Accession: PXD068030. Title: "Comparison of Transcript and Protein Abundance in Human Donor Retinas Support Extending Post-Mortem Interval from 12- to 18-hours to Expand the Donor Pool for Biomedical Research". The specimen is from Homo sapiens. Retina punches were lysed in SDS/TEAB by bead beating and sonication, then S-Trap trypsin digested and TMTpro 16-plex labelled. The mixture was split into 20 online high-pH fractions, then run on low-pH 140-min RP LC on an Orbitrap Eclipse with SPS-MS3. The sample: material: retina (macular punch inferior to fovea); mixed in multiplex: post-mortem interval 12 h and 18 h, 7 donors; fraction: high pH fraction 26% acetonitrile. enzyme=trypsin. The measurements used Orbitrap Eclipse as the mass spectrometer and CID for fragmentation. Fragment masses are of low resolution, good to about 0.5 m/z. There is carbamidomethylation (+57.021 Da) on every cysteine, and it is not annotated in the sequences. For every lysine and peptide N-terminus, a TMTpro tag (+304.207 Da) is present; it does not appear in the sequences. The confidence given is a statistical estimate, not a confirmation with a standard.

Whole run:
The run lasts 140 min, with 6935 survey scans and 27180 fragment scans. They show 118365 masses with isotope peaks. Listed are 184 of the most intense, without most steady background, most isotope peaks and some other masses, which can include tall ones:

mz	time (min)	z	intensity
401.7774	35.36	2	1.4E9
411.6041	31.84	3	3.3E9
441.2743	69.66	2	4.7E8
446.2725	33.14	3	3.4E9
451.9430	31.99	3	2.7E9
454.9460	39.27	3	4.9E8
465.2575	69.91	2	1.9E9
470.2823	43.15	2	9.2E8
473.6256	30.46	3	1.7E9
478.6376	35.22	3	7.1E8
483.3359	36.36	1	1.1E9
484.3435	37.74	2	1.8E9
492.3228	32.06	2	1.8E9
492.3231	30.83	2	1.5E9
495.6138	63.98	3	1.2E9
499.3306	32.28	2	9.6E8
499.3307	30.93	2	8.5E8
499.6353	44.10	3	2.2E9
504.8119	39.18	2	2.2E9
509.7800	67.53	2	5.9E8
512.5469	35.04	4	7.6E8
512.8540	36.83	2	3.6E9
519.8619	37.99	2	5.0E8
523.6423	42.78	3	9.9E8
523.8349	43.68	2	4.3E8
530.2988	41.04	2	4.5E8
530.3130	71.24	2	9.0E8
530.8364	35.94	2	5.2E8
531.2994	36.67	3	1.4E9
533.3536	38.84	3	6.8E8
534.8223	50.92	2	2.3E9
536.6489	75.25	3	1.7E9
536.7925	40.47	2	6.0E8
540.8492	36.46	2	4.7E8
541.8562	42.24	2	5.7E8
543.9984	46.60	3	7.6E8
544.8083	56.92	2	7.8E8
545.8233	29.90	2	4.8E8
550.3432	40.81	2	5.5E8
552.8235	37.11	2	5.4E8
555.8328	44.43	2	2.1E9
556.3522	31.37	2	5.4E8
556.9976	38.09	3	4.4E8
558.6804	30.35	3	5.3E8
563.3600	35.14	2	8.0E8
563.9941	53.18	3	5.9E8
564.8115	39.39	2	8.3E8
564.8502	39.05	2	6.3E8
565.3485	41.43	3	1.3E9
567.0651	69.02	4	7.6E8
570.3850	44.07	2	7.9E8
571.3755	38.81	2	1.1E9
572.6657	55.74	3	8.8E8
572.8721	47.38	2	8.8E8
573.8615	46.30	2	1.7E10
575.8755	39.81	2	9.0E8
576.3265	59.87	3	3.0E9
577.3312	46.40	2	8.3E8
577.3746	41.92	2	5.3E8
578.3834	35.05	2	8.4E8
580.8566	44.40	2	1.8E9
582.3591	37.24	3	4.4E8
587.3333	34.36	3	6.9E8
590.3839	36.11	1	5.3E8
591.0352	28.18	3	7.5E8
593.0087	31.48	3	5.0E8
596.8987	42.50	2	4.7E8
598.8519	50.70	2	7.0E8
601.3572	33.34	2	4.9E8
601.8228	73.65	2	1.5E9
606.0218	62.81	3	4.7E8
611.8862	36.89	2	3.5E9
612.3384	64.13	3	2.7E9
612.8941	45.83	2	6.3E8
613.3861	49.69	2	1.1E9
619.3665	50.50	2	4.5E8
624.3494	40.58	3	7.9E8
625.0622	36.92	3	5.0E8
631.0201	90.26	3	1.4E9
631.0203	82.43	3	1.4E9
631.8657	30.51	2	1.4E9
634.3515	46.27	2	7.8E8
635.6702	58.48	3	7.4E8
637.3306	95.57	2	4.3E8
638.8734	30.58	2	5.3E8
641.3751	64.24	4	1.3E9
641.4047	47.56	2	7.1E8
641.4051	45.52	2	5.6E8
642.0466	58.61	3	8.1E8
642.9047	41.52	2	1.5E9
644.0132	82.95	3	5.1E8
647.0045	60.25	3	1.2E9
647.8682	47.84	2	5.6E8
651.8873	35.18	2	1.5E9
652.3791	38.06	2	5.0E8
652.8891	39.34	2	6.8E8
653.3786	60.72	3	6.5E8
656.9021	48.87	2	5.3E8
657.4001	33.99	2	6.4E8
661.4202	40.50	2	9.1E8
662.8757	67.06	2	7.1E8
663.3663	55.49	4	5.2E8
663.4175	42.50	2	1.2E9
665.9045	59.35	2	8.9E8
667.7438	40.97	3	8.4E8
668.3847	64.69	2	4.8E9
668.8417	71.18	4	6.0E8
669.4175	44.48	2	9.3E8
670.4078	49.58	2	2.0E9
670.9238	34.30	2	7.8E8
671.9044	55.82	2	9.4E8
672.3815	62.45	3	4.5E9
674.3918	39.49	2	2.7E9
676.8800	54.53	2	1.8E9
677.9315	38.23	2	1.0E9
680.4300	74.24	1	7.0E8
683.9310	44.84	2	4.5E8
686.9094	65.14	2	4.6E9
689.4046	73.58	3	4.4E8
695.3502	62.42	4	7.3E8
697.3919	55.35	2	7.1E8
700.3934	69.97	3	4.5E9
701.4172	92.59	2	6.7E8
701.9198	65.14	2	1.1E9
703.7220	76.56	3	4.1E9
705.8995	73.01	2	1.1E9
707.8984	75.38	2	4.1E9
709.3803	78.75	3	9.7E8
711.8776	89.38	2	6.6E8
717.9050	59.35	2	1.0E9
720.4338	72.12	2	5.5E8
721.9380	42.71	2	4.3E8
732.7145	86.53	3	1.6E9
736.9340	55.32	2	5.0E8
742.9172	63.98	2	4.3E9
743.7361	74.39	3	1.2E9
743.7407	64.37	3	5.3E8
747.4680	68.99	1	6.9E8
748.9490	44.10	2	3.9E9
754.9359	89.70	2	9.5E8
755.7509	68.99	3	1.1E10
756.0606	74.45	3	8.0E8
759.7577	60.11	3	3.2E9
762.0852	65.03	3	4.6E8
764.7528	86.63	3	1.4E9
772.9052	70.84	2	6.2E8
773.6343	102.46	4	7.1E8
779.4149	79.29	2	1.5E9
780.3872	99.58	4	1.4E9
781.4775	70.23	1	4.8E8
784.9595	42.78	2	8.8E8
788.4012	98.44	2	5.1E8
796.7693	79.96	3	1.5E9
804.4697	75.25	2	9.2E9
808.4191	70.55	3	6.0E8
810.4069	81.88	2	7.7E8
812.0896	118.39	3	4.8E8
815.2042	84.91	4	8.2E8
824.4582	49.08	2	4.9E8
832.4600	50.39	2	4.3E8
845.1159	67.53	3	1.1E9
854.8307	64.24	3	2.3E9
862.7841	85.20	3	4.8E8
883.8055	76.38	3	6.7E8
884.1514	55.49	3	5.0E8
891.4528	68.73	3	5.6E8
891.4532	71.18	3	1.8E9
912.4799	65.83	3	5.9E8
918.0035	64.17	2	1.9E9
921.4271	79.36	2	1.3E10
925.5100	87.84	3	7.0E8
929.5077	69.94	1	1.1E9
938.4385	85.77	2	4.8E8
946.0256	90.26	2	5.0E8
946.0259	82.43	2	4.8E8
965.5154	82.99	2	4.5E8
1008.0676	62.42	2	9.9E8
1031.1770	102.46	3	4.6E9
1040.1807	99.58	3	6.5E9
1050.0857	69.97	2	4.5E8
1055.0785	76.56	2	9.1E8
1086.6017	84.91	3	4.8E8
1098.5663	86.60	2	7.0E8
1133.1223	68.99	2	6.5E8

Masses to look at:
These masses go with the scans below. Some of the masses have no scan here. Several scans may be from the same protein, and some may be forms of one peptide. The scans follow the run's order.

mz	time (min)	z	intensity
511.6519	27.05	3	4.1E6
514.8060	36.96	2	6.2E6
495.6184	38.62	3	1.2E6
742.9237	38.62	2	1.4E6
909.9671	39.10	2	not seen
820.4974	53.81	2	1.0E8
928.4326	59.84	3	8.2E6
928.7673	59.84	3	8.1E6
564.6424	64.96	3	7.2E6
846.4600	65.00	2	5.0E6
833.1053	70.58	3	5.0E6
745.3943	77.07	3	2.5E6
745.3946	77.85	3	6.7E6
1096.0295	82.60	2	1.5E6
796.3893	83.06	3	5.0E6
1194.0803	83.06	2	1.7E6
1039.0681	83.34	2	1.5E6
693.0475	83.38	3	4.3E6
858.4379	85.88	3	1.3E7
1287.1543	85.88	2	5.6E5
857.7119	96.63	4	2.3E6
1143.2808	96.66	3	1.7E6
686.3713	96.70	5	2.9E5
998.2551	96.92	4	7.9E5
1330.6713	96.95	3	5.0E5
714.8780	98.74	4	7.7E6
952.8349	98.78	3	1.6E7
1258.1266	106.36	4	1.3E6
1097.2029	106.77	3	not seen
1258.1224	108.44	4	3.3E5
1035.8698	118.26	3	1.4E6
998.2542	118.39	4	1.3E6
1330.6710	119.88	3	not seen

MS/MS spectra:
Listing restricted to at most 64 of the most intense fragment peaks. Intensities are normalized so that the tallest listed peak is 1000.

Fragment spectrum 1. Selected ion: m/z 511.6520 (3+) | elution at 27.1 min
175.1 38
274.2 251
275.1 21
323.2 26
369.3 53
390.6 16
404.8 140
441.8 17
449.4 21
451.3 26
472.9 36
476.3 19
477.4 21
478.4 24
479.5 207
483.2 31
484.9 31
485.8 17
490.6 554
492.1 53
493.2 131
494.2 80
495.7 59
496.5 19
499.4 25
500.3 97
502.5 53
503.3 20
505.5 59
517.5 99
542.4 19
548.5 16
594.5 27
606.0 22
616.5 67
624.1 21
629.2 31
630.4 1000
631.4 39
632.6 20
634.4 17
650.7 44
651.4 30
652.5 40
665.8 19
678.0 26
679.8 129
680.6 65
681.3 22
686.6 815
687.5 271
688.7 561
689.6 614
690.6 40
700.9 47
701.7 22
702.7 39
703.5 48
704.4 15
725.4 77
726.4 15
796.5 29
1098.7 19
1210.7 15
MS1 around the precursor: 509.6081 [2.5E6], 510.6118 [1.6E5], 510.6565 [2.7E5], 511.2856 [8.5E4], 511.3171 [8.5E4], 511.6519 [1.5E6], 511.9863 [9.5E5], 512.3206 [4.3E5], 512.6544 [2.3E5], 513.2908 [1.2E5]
Proposed peptides:
- KAPQPEVR	98%
Assigned peaks: 175.1 is y1, 274.2 is y2, 369.3 is b1^2, 404.8 is b2^2, 500.3 is y4, 517.5 is b4^2, 630.4 is b6^2, 679.8 is b7^2, 725.4 is y6, 726.4 is y6 M+1, 796.5 is y7

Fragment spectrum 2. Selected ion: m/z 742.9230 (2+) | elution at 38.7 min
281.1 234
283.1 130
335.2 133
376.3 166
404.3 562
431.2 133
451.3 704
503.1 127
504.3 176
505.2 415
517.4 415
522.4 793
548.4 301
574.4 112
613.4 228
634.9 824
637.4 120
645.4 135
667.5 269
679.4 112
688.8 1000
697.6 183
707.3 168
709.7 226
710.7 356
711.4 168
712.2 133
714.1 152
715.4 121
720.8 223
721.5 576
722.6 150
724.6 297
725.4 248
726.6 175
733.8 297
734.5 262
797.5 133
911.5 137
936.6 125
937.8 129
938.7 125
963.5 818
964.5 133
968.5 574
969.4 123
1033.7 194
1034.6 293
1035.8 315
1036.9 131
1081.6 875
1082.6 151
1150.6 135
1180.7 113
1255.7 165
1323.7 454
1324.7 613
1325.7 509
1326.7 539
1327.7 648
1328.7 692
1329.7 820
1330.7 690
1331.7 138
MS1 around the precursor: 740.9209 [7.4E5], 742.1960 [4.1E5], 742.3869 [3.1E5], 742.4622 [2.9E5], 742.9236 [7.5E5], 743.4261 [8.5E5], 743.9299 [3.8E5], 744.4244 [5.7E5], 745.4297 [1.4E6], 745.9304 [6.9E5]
Proposed peptides:
- VIGNCDAK	99%
Assigned peaks: 376.3 is a1, 404.3 is b1, 451.3 is y1, 517.4 is b2, 522.4 is y2, 574.4 is b3, 637.4 is y3, 733.8 is parent-18^2, 797.5 is y4, 911.5 is y5, 963.5 is b6, 964.5 is b6 M+1, 968.5 is y6, 969.4 is y6 M+1, 1034.6 is b7, 1081.6 is y7, 1082.6 is y7 M+1

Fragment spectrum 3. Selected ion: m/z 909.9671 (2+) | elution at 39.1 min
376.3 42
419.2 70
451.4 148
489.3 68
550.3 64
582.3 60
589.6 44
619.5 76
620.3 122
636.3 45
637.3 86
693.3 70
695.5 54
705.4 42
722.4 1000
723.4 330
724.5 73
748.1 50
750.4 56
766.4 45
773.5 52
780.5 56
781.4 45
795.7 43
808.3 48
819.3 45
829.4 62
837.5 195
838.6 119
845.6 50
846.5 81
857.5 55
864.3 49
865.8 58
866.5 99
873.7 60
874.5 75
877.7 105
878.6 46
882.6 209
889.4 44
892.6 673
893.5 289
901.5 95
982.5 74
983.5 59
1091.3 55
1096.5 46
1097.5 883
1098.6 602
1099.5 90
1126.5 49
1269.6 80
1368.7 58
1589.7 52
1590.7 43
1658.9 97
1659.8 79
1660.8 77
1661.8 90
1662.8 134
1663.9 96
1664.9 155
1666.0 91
Proposed peptides:
- NMGDPYGSGGQK	99%
Assigned peaks: 419.2 is b1, 451.4 is y1, 550.3 is b2, 636.3 is y3, 693.3 is y4, 705.4 is b4-17, 722.4 is b4, 723.4 is b4 M+1, 780.5 is y5, 819.3 is b5, 837.5 is y6, 838.6 is y6 M+1, 982.5 is b6, 1097.5 is y8, 1098.6 is y8 M+1, 1126.5 is b8, 1269.6 is y10, 1368.7 is b11

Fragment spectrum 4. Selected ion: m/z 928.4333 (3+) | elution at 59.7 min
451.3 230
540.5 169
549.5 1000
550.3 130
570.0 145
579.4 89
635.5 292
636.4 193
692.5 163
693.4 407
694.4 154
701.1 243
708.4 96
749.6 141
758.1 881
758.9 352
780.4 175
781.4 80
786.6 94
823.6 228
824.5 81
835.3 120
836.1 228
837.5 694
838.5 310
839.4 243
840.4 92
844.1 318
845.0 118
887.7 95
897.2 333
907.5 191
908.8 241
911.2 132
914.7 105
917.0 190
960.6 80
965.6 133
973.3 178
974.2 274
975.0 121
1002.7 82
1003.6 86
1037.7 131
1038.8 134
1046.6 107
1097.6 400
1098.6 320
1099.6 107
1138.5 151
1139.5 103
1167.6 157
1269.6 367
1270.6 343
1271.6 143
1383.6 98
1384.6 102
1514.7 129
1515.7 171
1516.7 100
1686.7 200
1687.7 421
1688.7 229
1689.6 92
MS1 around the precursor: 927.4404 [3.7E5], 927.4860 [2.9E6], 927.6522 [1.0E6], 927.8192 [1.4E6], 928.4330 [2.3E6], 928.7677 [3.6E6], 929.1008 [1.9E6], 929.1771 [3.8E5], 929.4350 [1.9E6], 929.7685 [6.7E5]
Relative to scan 3, the neutral mass is about 964.36 Da heavier. Shared peaks include that scan's y1, y3, y4, y5, y6, y8 and y10. Moved by the same mass: scan 3's b1 to 1383.6 (b11 here), b4 to 1686.7 (b14 here).
Proposed peptides:
- DMR[+0.9840]MGGGGAMNMGDPYGSGGQK	90%
Assigned peaks: 451.3 is y1, 549.5 is y8^2, 570.0 is b9^2, 579.4 is y2, 635.5 is y10^2 or b10^2, 636.4 is y3, 693.4 is y4, 694.4 is y4 M+1, 701.1 is y11^2, 708.4 is b3, 758.1 is y12^2 or b12^2, 780.4 is y5, 781.4 is y5 M+1, 786.6 is b13^2, 823.6 is y13^2, 837.5 is y6, 838.5 is y6 M+1, 844.1 is b14^2, 887.7 is y15^2, 973.3 is y18^2, 974.2 is b16^2, 1002.7 is b17^2, 1038.8 is y19^2, 1097.6 is y8, 1098.6 is y8 M+1, 1138.5 is b9, 1139.5 is b9 M+1, 1269.6 is y10, 1270.6 is y10 M+1, 1383.6 is b11, 1384.6 is b11 M+1, 1514.7 is y12 or b12, 1686.7 is b14

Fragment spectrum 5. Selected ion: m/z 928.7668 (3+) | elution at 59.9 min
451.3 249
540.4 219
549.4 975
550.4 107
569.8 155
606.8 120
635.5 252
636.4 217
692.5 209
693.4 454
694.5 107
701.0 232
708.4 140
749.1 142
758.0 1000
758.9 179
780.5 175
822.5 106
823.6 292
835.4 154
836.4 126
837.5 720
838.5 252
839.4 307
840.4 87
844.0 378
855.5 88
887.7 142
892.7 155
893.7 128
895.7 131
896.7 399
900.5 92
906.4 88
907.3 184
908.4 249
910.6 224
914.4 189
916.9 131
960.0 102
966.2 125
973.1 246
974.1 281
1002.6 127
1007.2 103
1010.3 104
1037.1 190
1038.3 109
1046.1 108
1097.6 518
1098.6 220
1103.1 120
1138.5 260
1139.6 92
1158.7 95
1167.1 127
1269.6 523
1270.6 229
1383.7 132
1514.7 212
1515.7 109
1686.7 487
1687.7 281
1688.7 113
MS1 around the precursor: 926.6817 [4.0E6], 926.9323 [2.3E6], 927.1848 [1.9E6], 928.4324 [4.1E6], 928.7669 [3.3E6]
Proposed peptides:
- DMRMGGGGAMN[+0.9840]MGDPYGSGGQK isolated at M+1	90%
Assigned peaks: 451.3 is y1, 549.4 is y8^2, 606.8 is y9^2, 636.4 is y3, 692.5 is b11^2, 693.4 is y4, 694.5 is y4 M+1, 701.0 is y11^2, 758.0 is b12^2, 780.5 is y5, 837.5 is y6, 844.0 is b14^2, 892.7 is b15^2, 916.9 is y16^2, 974.1 is b16^2, 1002.6 is b17^2, 1037.1 is b18-18^2, 1046.1 is b18^2, 1097.6 is y8, 1098.6 is y8 M+1, 1103.1 is b20^2, 1167.1 is b21^2, 1269.6 is y10, 1270.6 is y10 M+1, 1383.7 is b11 or y11-17, 1514.7 is b12, 1686.7 is b14, 1687.7 is b14 M+1

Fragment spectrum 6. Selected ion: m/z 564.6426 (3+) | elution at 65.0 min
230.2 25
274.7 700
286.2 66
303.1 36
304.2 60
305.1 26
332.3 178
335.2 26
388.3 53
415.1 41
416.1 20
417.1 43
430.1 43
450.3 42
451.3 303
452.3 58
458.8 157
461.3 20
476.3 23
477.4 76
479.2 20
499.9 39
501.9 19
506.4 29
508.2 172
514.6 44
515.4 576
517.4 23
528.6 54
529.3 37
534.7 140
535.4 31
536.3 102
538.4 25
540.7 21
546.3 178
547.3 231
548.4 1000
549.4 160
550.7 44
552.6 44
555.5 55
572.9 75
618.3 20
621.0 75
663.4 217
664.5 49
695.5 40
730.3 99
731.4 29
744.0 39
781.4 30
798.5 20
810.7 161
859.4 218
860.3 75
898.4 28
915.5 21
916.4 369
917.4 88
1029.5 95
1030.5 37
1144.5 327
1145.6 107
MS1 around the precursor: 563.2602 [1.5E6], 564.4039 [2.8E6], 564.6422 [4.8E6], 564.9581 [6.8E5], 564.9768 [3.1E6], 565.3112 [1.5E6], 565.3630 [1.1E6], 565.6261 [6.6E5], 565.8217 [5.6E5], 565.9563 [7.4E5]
Proposed peptides:
- FDYEGLDPK	99%
Assigned peaks: 274.7 is y2^2, 332.3 is y3^2, 430.1 is b4^2, 451.3 is y1, 458.8 is b5^2, 515.4 is b6^2, 548.4 is y2, 549.4 is y2 M+1, 572.9 is b7^2, 621.0 is y8^2, 663.4 is y3, 664.5 is y3 M+1, 730.3 is b3, 731.4 is b3 M+1, 859.4 is b4, 860.3 is b4 M+1, 898.4 is b5-18, 916.4 is b5, 917.4 is b5 M+1, 1029.5 is b6, 1030.5 is b6 M+1, 1144.5 is b7, 1145.6 is b7 M+1

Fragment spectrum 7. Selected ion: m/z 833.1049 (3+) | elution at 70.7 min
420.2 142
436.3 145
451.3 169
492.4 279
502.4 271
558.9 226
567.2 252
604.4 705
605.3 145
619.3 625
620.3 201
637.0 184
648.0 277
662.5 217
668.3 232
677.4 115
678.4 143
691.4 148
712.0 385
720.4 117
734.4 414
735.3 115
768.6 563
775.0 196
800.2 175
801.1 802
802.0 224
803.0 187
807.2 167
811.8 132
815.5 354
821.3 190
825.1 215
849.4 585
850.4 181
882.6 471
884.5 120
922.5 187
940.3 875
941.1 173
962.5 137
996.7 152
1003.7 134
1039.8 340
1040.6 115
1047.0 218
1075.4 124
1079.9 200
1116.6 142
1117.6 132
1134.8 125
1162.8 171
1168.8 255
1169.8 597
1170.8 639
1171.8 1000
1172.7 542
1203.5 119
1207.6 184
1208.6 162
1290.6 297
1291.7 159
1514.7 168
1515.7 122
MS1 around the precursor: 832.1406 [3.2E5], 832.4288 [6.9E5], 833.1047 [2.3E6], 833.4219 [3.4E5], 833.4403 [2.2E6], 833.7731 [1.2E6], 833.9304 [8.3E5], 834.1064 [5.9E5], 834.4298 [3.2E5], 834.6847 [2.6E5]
Proposed peptides:
- DMKPENVLLDDLGNCR	99%
Assigned peaks: 420.2 is b1, 492.4 is b3^2, 619.3 is y5, 620.3 is y5 M+1, 662.5 is b6^2, 712.0 is b7^2, 734.4 is y6, 735.3 is y6 M+1, 768.6 is b8^2, 825.1 is b9^2, 849.4 is y7, 850.4 is y7 M+1, 882.6 is b10^2, 940.3 is b11^2, 962.5 is y8, 996.7 is b12^2, 1039.8 is y15^2, 1075.4 is y9, 1514.7 is y13, 1515.7 is y13 M+1

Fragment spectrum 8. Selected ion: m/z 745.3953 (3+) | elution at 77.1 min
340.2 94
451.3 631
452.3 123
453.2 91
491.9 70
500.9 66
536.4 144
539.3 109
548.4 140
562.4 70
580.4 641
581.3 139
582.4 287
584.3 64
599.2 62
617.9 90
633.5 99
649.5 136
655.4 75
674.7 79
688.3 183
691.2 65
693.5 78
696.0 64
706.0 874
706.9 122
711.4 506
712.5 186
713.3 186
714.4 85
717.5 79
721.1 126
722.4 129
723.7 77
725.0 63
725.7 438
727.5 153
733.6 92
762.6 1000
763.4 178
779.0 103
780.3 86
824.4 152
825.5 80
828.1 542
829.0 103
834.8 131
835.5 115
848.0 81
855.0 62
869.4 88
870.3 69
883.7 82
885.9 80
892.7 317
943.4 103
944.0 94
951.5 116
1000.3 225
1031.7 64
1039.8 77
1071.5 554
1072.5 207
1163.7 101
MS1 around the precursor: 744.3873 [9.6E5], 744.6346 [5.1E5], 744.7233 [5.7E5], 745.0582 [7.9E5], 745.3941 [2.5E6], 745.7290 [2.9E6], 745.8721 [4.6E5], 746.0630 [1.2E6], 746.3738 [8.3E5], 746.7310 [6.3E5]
Proposed peptides:
- AGTN[+0.9840]GYMAPEILMEK	75%
Assigned peaks: 451.3 is y1, 452.3 is y1 M+1, 491.9 is b7-18^2, 500.9 is b7^2, 536.4 is b8^2, 562.4 is y2-18, 580.4 is y2, 581.3 is y2 M+1, 582.4 is y7^2, 617.9 is y8^2, 649.5 is b10^2 or b4, 688.3 is b5-18, 693.5 is y3-18, 706.0 is b11^2, 711.4 is y3, 712.5 is y3 M+1, 762.6 is b12^2, 824.4 is y4, 825.5 is y4 M+1, 828.1 is b13^2, 869.4 is b6, 892.7 is b14^2, 1071.5 is b8, 1072.5 is b8 M+1, 1163.7 is y7

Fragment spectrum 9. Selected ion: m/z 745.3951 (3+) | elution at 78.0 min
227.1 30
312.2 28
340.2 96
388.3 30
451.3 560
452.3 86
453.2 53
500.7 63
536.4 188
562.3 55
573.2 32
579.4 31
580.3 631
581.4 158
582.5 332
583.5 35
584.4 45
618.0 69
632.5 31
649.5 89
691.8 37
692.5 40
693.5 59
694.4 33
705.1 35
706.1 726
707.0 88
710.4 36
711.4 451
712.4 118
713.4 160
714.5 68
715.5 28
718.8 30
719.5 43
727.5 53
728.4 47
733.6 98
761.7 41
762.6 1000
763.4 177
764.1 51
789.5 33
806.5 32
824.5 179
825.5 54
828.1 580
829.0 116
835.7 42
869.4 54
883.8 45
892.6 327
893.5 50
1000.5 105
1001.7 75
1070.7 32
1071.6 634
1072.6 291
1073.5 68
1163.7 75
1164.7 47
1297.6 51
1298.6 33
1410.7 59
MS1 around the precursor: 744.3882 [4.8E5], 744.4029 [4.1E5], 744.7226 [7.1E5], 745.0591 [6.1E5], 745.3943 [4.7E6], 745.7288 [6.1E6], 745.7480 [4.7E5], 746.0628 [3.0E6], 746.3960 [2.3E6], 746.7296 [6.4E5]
Proposed peptides:
- AGTN[+0.9840]GYMAPEILMEK	85%
Assigned peaks: 451.3 is y1, 452.3 is y1 M+1, 500.7 is b7^2, 536.4 is b8^2, 562.3 is y2-18, 580.3 is y2, 581.4 is y2 M+1, 582.5 is y7^2, 618.0 is y8^2, 649.5 is b10^2 or b4, 693.5 is y3-18, 706.1 is b11^2, 711.4 is y3, 712.4 is y3 M+1, 762.6 is b12^2, 806.5 is y4-18, 824.5 is y4, 825.5 is y4 M+1, 828.1 is b13^2, 869.4 is b6, 892.6 is b14^2, 1000.5 is b7, 1001.7 is b7 M+1, 1071.6 is b8, 1072.6 is b8 M+1, 1163.7 is y7, 1164.7 is y7 M+1, 1297.6 is b10, 1298.6 is b10 M+1, 1410.7 is b11

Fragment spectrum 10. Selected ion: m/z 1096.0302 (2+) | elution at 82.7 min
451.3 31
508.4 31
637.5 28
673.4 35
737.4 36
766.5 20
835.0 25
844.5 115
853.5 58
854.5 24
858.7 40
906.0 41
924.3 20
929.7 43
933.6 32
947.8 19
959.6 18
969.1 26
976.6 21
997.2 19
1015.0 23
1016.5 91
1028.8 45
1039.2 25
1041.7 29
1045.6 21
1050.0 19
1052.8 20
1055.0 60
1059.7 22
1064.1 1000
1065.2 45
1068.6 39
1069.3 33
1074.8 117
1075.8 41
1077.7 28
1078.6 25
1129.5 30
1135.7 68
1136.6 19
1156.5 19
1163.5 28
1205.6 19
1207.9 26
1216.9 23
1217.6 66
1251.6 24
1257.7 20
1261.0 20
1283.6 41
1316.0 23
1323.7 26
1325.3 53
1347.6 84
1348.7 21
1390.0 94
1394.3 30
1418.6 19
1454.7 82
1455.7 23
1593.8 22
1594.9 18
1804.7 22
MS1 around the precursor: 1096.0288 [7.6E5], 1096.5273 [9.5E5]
Proposed peptides:
- GM[+15.9949]LDMCGFDTGALDVIR	90%
Assigned peaks: 737.4 is b4, 844.5 is y8, 959.6 is y9, 1323.7 is y12, 1347.6 is b9, 1348.7 is b9 M+1, 1454.7 is y13, 1455.7 is y13 M+1, 1804.7 is b14

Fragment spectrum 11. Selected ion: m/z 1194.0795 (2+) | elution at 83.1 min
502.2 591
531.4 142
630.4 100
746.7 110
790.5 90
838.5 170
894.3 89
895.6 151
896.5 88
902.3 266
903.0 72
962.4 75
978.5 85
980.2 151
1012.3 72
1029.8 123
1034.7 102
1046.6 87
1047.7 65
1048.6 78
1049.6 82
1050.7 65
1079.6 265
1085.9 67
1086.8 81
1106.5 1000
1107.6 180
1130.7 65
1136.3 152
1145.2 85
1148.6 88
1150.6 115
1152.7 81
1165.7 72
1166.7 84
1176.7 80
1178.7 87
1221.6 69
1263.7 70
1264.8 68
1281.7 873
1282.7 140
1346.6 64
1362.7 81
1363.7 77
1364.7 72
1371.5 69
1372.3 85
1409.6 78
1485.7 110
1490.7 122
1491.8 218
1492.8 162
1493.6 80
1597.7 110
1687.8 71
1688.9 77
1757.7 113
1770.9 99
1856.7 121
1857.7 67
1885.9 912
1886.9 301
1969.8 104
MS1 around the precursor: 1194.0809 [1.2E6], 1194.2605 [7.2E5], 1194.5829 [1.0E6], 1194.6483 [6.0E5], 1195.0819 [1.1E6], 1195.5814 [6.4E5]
Proposed peptides:
- LIVCGMTSN[+0.9840]GFTIADPDDR	99%
Assigned peaks: 502.2 is y4, 531.4 is b2, 630.4 is b3, 790.5 is b4, 902.3 is y8, 978.5 is b6, 1049.6 is y9, 1050.7 is y9 M+1, 1079.6 is b7, 1106.5 is y10, 1107.6 is y10 M+1, 1148.6 is b8-18, 1166.7 is b8, 1221.6 is y11, 1263.7 is b9-18, 1281.7 is b9, 1282.7 is b9 M+1, 1409.6 is y13, 1485.7 is b11, 1597.7 is y15, 1757.7 is y16, 1770.9 is b14, 1856.7 is y17, 1857.7 is y17 M+1, 1885.9 is b15, 1886.9 is b15 M+1, 1969.8 is y18

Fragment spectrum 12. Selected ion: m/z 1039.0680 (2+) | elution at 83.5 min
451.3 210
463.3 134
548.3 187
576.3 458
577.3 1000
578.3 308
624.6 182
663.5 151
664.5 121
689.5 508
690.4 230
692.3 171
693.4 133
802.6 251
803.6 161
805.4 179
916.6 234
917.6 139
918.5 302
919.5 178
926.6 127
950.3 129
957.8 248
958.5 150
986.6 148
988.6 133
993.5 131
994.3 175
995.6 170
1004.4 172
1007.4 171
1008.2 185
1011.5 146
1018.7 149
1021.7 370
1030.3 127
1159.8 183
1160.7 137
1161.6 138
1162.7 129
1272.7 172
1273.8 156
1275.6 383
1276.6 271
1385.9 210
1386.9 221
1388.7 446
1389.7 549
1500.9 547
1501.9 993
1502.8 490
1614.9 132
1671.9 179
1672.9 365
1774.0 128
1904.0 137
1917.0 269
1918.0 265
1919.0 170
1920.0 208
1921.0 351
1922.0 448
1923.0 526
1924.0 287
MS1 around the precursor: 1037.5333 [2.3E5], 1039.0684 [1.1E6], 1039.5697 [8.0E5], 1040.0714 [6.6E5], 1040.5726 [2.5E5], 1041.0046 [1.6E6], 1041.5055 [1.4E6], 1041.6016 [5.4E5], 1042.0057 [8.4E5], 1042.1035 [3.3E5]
Proposed peptides:
- TGIILNNELLDLCER	99%
Assigned peaks: 463.3 is b2, 548.3 is a3, 576.3 is b3, 577.3 is y4, 578.3 is y4 M+1, 689.5 is b4, 690.4 is b4 M+1, 692.3 is y5, 802.6 is b5, 803.6 is b5 M+1, 805.4 is y6, 916.6 is b6, 917.6 is b6 M+1, 918.5 is y7, 919.5 is y7 M+1, 1030.3 is parent-18^2, 1159.8 is b8, 1160.7 is b8 M+1, 1161.6 is y9, 1272.7 is b9, 1273.8 is b9 M+1, 1275.6 is y10, 1276.6 is y10 M+1, 1385.9 is b10, 1386.9 is b10 M+1, 1388.7 is y11, 1500.9 is b11, 1501.9 is y12, 1502.8 is y12 M+1, 1614.9 is y13, 1671.9 is y14, 1774.0 is b13

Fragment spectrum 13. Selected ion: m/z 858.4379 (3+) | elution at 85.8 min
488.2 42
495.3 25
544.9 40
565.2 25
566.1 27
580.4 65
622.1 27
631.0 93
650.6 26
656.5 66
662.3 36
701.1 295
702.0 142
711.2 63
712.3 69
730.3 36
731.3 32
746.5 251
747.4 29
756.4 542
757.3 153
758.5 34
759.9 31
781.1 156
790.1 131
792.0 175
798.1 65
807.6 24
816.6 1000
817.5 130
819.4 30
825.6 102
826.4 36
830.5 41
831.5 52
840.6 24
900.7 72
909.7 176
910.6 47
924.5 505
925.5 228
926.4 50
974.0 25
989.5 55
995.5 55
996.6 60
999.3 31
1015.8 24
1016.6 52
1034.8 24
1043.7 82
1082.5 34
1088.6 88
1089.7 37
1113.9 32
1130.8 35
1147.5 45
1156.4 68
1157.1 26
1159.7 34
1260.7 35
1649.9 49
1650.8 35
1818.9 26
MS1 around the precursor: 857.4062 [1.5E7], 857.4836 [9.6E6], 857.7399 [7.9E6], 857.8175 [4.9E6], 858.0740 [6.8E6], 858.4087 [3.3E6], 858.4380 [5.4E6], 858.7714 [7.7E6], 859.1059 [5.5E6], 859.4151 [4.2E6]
Proposed peptides:
- DSALQGLVATCASAPAPGNPQPF	90%
Assigned peaks: 488.2 is y4, 631.0 is b10^2, 746.5 is b12^2, 756.4 is y7, 757.3 is y7 M+1, 781.1 is b13-18^2, 790.1 is b13^2, 816.6 is b14-18^2, 819.4 is b5, 825.6 is b14^2, 900.7 is b16-18^2, 909.7 is b16^2, 924.5 is y9, 925.5 is y9 M+1, 989.5 is b7, 995.5 is y10, 1043.7 is b19^2, 1082.5 is y11, 1088.6 is b8, 1089.7 is b8 M+1, 1156.4 is b21^2, 1159.7 is b9, 1260.7 is b10, 1649.9 is b14, 1650.8 is b14 M+1

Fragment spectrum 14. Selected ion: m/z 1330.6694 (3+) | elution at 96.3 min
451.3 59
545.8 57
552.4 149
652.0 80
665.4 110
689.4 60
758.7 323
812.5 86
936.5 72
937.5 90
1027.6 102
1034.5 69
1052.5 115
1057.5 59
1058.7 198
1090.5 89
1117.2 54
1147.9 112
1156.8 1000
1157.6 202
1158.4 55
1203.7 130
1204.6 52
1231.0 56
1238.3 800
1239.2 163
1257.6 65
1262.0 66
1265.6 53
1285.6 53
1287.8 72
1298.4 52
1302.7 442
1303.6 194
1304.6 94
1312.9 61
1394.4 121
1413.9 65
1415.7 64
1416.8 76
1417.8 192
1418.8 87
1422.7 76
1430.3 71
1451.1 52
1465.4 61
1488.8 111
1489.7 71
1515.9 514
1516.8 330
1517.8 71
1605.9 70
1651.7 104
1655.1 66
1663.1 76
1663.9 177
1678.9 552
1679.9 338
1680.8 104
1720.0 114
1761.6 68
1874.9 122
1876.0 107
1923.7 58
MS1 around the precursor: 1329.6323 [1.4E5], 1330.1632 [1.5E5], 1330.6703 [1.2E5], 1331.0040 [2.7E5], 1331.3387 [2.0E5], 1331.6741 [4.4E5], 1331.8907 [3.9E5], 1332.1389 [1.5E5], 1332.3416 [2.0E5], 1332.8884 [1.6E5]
Proposed peptides:
- GVEVTDNALVNVYPVGEDYYACTETNFITK	99%
Assigned peaks: 451.3 is y1, 545.8 is b8^2, 552.4 is y2, 665.4 is y3, 689.4 is b4, 758.7 is b12^2, 812.5 is y4, 1027.6 is y6, 1058.7 is y15^2, 1090.5 is b8, 1147.9 is y17-18^2, 1156.8 is y7 or y17^2, 1203.7 is b9, 1204.6 is b9 M+1, 1238.3 is y18^2, 1257.6 is y8, 1287.8 is y19^2, 1302.7 is b10, 1303.6 is b10 M+1, 1394.4 is y21^2, 1416.8 is b11, 1417.8 is y9, 1418.8 is y9 M+1, 1488.8 is y10, 1489.7 is y10 M+1, 1515.9 is b12, 1516.8 is b12 M+1, 1651.7 is y11 or y26^2, 1678.9 is b13, 1679.9 is b13 M+1, 1720.0 is b28^2, 1761.6 is b29-18^2, 1874.9 is b15, 1876.0 is b15 M+1

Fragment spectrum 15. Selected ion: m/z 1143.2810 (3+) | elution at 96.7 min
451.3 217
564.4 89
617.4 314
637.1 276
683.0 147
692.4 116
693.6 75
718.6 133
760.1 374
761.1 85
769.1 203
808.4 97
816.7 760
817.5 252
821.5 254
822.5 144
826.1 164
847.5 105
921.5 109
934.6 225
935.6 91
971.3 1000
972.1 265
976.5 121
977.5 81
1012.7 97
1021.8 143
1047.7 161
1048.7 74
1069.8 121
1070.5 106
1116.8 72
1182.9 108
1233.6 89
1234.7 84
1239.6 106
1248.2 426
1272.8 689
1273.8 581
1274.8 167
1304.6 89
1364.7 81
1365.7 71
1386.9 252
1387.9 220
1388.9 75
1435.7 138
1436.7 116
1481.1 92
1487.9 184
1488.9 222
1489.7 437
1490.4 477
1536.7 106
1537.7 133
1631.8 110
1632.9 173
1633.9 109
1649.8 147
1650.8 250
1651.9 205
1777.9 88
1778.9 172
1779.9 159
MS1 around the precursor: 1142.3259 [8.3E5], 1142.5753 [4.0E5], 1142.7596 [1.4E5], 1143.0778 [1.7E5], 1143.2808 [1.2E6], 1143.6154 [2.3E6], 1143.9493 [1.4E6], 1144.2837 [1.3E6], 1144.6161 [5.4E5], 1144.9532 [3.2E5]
Proposed peptides:
- TQAEIEQEMATLQYTNPQLLEQLK	99%
Assigned peaks: 451.3 is y1, 564.4 is y2, 617.4 is b8^2, 637.1 is y8^2, 692.4 is y3, 816.7 is b12-18^2, 821.5 is y4, 822.5 is y4 M+1, 847.5 is b5, 934.6 is y5, 935.6 is y5 M+1, 971.3 is b14^2, 976.5 is b6, 977.5 is b6 M+1, 1012.7 is b15-18^2, 1021.8 is b15^2, 1047.7 is y6, 1048.7 is y6 M+1, 1069.8 is b16-18^2, 1233.6 is b8, 1234.7 is b8 M+1, 1272.8 is y8, 1273.8 is y8 M+1, 1304.6 is b20^2, 1364.7 is b9, 1365.7 is b9 M+1, 1386.9 is y9, 1387.9 is y9 M+1, 1435.7 is b10, 1436.7 is b10 M+1, 1487.9 is y10, 1489.7 is b23^2, 1536.7 is b11, 1631.8 is b12-18, 1632.9 is y11-18, 1649.8 is b12, 1650.8 is y11, 1651.9 is y11 M+1, 1777.9 is b13, 1778.9 is y12, 1779.9 is y12 M+1

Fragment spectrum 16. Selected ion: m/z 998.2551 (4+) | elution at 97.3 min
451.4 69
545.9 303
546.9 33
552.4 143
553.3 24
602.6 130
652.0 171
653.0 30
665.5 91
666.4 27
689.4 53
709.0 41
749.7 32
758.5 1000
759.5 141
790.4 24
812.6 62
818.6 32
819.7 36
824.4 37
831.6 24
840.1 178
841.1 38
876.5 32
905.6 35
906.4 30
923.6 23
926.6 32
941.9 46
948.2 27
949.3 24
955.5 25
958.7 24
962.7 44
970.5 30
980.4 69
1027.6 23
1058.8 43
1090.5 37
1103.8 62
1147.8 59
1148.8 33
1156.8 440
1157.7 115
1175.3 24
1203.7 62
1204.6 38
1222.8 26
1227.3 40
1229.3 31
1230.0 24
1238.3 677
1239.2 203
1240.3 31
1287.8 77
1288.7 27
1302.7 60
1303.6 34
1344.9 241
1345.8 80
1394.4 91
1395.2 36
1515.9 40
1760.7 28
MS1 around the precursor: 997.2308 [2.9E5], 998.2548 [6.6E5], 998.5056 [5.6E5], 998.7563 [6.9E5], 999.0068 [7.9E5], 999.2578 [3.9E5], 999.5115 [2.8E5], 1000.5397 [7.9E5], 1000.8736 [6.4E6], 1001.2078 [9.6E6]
The same neutral mass as scan 14, at another charge. Shared peaks include scan 14's b12^2, y1, y2, y3, y4, y6, y18^2 and y21^2.
Proposed peptides:
- GVEVTDNALVNVYPVGEDYYACTETNFITK	99%
Assigned peaks: 451.4 is y1, 545.9 is b8^2, 552.4 is y2, 553.3 is y2 M+1, 602.6 is b9^2, 652.0 is b10^2, 665.5 is y3, 666.4 is y3 M+1, 689.4 is b4, 758.5 is b12^2, 790.4 is b5, 812.6 is y4, 840.1 is b13^2, 905.6 is b6, 926.6 is y5, 1027.6 is y6, 1090.5 is b8, 1156.8 is y17^2 or y7, 1203.7 is b9, 1204.6 is b9 M+1, 1238.3 is y18^2, 1302.7 is b10, 1303.6 is b10 M+1, 1344.9 is y20^2, 1394.4 is y21^2, 1515.9 is b12

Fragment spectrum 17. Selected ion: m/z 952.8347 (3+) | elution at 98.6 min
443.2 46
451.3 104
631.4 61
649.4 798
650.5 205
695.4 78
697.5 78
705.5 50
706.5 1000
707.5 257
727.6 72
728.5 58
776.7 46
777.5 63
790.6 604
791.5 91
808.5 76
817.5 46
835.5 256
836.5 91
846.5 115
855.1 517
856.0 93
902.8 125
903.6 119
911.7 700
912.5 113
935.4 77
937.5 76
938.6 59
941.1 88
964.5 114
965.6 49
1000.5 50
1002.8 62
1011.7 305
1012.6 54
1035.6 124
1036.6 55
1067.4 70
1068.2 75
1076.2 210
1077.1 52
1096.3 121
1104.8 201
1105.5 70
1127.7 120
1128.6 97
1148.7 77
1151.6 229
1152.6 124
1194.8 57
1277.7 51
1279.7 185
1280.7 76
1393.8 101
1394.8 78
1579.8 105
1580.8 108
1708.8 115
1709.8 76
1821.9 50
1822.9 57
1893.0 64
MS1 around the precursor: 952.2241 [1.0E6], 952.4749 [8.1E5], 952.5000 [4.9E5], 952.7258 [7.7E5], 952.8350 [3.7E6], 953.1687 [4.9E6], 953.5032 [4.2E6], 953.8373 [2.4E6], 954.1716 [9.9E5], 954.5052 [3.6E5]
Proposed peptides:
- AATFLEDVQNWELAEEGPTK	99%
Assigned peaks: 451.3 is y1, 631.4 is y3-18, 649.4 is y3, 650.5 is y3 M+1, 695.4 is b4, 697.5 is b10^2, 706.5 is y4, 707.5 is y4 M+1, 790.6 is b11^2, 808.5 is b5, 817.5 is y5-18, 835.5 is y5, 836.5 is y5 M+1, 855.1 is b12^2, 902.8 is y13^2 or b13-18^2, 911.7 is b13^2, 937.5 is b6, 964.5 is y6, 965.6 is y6 M+1, 1011.7 is b15^2, 1035.6 is y7, 1036.6 is y7 M+1, 1076.2 is b16^2, 1104.8 is b17^2, 1148.7 is y8, 1151.6 is b8, 1152.6 is b8 M+1, 1194.8 is b19-18^2, 1277.7 is y9, 1279.7 is b9, 1280.7 is b9 M+1, 1393.8 is b10, 1394.8 is b10 M+1, 1579.8 is b11, 1580.8 is b11 M+1, 1708.8 is b12, 1709.8 is b12 M+1, 1821.9 is b13, 1822.9 is b13 M+1, 1893.0 is b14

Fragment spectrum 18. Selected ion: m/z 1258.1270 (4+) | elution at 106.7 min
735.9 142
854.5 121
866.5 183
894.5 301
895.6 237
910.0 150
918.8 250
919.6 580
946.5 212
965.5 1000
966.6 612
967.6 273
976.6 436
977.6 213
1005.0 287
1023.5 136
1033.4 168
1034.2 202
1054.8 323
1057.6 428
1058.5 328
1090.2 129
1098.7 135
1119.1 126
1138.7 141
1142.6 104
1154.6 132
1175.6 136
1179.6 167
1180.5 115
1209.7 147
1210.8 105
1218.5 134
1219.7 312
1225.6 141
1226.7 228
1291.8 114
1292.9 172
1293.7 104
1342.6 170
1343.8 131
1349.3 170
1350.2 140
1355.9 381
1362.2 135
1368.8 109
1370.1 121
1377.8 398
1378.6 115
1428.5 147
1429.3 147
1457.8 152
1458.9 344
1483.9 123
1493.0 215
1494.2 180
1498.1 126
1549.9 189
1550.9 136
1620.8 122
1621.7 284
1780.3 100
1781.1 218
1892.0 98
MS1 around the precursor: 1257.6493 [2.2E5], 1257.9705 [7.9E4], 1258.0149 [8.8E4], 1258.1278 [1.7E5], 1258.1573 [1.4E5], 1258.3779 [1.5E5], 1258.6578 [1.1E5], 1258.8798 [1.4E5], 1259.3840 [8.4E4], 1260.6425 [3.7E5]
Proposed peptides:
- NFATGAVPIAWQEEIIETGLFEELNDPNRPTGCEEGNSSK isolated at M+1	90%
Assigned peaks: 866.5 is b6, 965.5 is b7, 966.6 is b7 M+1, 976.6 is y15^2, 1033.4 is y25^3 or y16^2, 1054.8 is y7, 1090.2 is y17^2, 1154.6 is y18^2, 1175.6 is b9, 1292.9 is y20^2, 1349.3 is y21^2, 1377.8 is y22^2, 1428.5 is y23^2, 1493.0 is y24^2, 1892.0 is y30^2

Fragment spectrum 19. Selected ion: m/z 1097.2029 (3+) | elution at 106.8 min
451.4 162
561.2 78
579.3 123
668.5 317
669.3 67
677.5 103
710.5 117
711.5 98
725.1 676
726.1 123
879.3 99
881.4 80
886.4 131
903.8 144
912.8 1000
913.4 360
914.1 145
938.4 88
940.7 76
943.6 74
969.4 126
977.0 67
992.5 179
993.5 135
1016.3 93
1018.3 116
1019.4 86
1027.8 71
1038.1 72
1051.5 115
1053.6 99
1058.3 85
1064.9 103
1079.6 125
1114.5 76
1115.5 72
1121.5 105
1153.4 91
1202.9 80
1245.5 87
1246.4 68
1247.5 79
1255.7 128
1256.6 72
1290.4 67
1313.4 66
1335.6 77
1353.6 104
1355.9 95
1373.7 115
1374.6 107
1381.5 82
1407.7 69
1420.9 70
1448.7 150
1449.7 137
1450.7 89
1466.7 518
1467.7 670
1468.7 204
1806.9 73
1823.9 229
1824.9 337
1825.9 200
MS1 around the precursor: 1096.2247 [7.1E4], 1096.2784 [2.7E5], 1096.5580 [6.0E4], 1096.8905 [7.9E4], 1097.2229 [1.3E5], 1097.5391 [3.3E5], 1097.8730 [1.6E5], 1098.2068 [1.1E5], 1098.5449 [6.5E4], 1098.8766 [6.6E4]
Proposed peptides:
- DESNEIEMTIPGLDWGMEEVMQK	99%
Assigned peaks: 451.4 is y1, 579.3 is y2, 677.5 is b9^2, 710.5 is y3, 879.3 is b5, 912.8 is y13^2, 938.4 is y5, 969.4 is y14^2, 992.5 is b6, 993.5 is b6 M+1, 1018.3 is b15^2, 1121.5 is b7, 1255.7 is y8, 1256.6 is y8 M+1, 1335.6 is b9-18, 1353.6 is b9, 1448.7 is b10-18, 1466.7 is b10, 1806.9 is y13-17, 1823.9 is y13

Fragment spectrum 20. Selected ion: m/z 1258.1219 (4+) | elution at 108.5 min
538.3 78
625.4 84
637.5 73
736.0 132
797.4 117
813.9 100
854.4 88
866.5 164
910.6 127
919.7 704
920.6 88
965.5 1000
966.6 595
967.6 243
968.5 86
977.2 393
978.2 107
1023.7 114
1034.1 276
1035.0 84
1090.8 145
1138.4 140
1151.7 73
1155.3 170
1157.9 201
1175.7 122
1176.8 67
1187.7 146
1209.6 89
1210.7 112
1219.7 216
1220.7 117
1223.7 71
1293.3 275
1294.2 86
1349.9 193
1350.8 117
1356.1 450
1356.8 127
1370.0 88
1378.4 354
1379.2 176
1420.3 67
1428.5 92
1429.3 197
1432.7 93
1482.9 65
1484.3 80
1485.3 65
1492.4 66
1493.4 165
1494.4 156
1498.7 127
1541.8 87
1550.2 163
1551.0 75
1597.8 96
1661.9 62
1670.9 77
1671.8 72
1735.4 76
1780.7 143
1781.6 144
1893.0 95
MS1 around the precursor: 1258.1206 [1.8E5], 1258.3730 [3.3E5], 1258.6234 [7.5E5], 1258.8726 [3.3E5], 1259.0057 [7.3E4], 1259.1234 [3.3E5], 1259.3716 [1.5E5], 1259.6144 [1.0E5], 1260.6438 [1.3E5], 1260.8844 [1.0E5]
Proposed peptides:
- NFATGAVPIAWQEEIIETGLFEELNDPNRPTGCEEGN[+0.9840]SSK	95%
Assigned peaks: 625.4 is y3, 637.5 is b3, 736.0 is y11^2, 797.4 is y5, 813.9 is y12^2, 866.5 is b6, 919.7 is y14^2, 965.5 is b7, 966.6 is b7 M+1, 977.2 is y15^2, 1034.1 is y16^2, 1090.8 is y17^2, 1155.3 is y18^2, 1175.7 is b9, 1176.8 is b9 M+1, 1219.7 is y19^2, 1293.3 is y20^2, 1349.9 is y21^2, 1356.1 is y33^3, 1378.4 is y22^2, 1428.5 is y23^2, 1432.7 is b11, 1484.3 is y24-18^2, 1493.4 is y24^2, 1550.2 is y25^2, 1670.9 is y27^2, 1735.4 is y28^2, 1780.7 is b29^2

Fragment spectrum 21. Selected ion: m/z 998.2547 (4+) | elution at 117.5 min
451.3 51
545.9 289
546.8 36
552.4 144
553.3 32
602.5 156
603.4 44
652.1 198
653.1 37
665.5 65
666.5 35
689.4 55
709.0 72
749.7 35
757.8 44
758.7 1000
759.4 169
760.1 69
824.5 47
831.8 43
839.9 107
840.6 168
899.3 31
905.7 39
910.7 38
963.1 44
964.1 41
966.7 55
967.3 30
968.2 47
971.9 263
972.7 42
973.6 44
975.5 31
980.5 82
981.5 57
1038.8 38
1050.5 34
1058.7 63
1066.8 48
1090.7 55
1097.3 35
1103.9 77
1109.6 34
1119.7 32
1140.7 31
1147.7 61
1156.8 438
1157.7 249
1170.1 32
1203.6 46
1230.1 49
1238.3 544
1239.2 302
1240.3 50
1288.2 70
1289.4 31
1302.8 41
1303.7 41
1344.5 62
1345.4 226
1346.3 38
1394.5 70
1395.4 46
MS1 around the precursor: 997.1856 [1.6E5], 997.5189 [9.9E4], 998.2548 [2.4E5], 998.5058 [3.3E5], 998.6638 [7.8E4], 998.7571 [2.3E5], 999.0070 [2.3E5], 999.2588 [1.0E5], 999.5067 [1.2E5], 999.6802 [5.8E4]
Same precursor as scan 16, but 20 min later. Shared peaks include scan 16's b10, b10^2, b12^2, b13^2, y1, y2, y3 and y18^2.
Proposed peptides:
- GVEVTDNALVNVYPVGEDYYACTETNFITK	90%
Assigned peaks: 451.3 is y1, 545.9 is b8^2, 552.4 is y2, 553.3 is y2 M+1, 602.5 is b9^2, 652.1 is b10^2, 665.5 is y3, 666.5 is y3 M+1, 689.4 is b4, 758.7 is b12^2, 839.9 is b13^2, 966.7 is b16^2, 1058.7 is y15^2, 1090.7 is b8, 1156.8 is y7 or y17^2, 1170.1 is b19^2, 1203.6 is b9, 1238.3 is y18^2, 1302.8 is b10, 1303.7 is b10 M+1

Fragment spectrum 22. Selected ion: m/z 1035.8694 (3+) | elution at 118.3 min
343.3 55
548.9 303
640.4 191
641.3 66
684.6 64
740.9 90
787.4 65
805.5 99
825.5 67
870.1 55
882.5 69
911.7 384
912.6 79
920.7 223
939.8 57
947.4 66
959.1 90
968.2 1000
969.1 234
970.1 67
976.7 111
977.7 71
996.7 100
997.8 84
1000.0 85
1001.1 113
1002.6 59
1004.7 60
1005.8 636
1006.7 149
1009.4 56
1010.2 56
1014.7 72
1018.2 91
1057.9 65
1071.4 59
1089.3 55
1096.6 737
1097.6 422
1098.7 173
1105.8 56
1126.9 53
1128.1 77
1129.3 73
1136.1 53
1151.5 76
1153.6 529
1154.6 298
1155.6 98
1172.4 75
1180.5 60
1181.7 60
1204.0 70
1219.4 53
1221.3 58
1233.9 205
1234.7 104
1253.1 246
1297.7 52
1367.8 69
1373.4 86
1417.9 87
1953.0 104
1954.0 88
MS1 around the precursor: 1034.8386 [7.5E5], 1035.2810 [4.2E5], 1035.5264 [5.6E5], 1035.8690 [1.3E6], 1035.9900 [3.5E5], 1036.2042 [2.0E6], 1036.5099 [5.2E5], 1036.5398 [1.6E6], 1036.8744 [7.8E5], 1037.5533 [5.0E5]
Proposed peptides:
- TDTLQIEDFLEETLGPPDFPSLAPR	90%
Assigned peaks: 343.3 is y3, 548.9 is y10^2, 640.4 is y6, 641.3 is y6 M+1, 740.9 is b10^2 or y14-17^2, 787.4 is y7, 911.7 is b13-18^2, 920.7 is b13^2, 968.2 is b14-18^2, 976.7 is b6, 977.7 is b6 M+1, 996.7 is b15-18^2, 1001.1 is y18^2, 1005.8 is b15^2, 1096.6 is y10, 1097.6 is y10 M+1, 1105.8 is b7, 1153.6 is y11, 1154.6 is y11 M+1, 1233.9 is b19^2 or y22-18^2, 1373.4 is b22-18^2, 1417.9 is b23^2, 1953.0 is b14, 1954.0 is b14 M+1

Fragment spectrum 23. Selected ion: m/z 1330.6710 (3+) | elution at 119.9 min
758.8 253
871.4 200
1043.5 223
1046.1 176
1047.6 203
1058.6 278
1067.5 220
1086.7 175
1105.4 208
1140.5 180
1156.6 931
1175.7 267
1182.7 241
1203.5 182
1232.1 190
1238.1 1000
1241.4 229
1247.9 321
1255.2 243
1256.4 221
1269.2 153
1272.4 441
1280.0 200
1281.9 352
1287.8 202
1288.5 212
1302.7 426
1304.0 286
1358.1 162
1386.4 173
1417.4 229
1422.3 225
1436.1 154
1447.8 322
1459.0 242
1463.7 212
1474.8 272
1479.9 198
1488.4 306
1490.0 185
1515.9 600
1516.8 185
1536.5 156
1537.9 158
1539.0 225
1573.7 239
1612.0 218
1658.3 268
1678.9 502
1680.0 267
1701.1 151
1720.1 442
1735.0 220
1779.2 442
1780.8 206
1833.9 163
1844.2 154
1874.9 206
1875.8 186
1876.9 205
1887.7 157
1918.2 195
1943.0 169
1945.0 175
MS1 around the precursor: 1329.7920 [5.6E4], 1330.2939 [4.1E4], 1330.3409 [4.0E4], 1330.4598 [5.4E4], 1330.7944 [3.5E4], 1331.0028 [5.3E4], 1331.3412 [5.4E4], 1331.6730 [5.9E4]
Same neutral mass as scan 16, in a different charge state, but 23 min later. Shared peaks include that scan's b10, b12 and y18^2.
Proposed peptides:
- GVEVTDNALVNVYPVGEDYYACTETNFITK	90%
Assigned peaks: 1058.6 is y15^2, 1156.6 is y7, 1238.1 is y18^2, 1287.8 is y19^2, 1302.7 is b10, 1515.9 is b12, 1516.8 is b12 M+1, 1678.9 is b13, 1680.0 is b13 M+1, 1701.1 is y27^2, 1720.1 is b28^2, 1874.9 is b15, 1875.8 is b15 M+1

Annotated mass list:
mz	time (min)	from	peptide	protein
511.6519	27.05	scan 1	KAPQPEVR	RPE65
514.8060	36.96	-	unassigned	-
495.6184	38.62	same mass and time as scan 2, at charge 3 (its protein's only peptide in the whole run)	VIGNCDAK	NARS2 (rests on one peptide)
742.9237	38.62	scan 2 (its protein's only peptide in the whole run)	VIGNCDAK	NARS2 (rests on one peptide)
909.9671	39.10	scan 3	NMGDPYGSGGQK	SFPQ
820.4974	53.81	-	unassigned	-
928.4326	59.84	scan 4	DMR[+0.9840]MGGGGAMNMGDPYGSGGQK	SFPQ
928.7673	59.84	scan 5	DMRMGGGGAMN[+0.9840]MGDPYGSGGQK isolated at M+1	SFPQ
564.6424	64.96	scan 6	FDYEGLDPK	PGM5
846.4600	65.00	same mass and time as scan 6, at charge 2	FDYEGLDPK	PGM5
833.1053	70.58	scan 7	DMKPENVLLDDLGNCR	GRK7
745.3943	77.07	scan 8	AGTN[+0.9840]GYMAPEILMEK (uncertain)	GRK7, if the peptide is right
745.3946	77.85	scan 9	AGTN[+0.9840]GYMAPEILMEK	GRK7
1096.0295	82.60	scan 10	GM[+15.9949]LDMCGFDTGALDVIR	RO60
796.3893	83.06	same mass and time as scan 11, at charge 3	LIVCGMTSN[+0.9840]GFTIADPDDR	RO60
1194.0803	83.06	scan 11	LIVCGMTSN[+0.9840]GFTIADPDDR	RO60
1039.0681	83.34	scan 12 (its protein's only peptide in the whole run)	TGIILNNELLDLCER	GGT5 (rests on one peptide)
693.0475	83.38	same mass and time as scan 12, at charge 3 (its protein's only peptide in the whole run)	TGIILNNELLDLCER	GGT5 (rests on one peptide)
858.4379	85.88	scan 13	DSALQGLVATCASAPAPGNPQPF	GRK7
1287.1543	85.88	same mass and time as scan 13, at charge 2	DSALQGLVATCASAPAPGNPQPF	GRK7
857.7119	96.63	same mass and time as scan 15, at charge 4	TQAEIEQEMATLQYTNPQLLEQLK	WDR33
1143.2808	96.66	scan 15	TQAEIEQEMATLQYTNPQLLEQLK	WDR33
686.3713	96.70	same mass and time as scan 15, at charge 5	TQAEIEQEMATLQYTNPQLLEQLK	WDR33
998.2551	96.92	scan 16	GVEVTDNALVNVYPVGEDYYACTETNFITK	RPE65
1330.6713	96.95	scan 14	GVEVTDNALVNVYPVGEDYYACTETNFITK	RPE65
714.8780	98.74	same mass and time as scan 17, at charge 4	AATFLEDVQNWELAEEGPTK	GRK7
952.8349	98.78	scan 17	AATFLEDVQNWELAEEGPTK	GRK7
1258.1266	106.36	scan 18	NFATGAVPIAWQEEIIETGLFEELNDPNRPTGCEEGNSSK isolated at M+1	GRK7
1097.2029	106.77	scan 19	DESNEIEMTIPGLDWGMEEVMQK	WDR33
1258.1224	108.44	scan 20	NFATGAVPIAWQEEIIETGLFEELNDPNRPTGCEEGN[+0.9840]SSK	GRK7
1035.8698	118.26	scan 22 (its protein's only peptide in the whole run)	TDTLQIEDFLEETLGPPDFPSLAPR	CLIC3 (rests on one peptide)
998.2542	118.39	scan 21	GVEVTDNALVNVYPVGEDYYACTETNFITK	RPE65
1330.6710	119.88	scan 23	GVEVTDNALVNVYPVGEDYYACTETNFITK	RPE65

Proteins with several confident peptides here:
- Scans 1, 14, 16, 21 and 23: 2 peptides of Retinoid isomerohydrolase (RPE65, Q16518). These scans cover residues 125-154 and 359-366 of its 533 residues.
- Scans 3, 4 and 5: 2 peptides of Splicing factor, proline- and glutamine-rich (SFPQ, P23246). These scans cover residues 609-630 of its 707 residues.
- Scans 7, 9, 13, 17, 18 and 20: 5 peptides of Rhodopsin kinase GRK7 (GRK7, Q8WTQ7). These scans cover residues 83-125, 316-331, 351-365 and 507-546 of its 553 residues. Scan 8 may belong here too.
- Scans 10 and 11: 2 peptides of RNA-binding protein RO60 (RO60, P10155). These scans cover residues 496-531 of its 538 residues.
- Scans 15 and 19: 2 peptides of pre-mRNA 3' end processing protein WDR33 (WDR33, Q9C0J8). These scans cover residues 462-484 and 537-560 of its 1336 residues.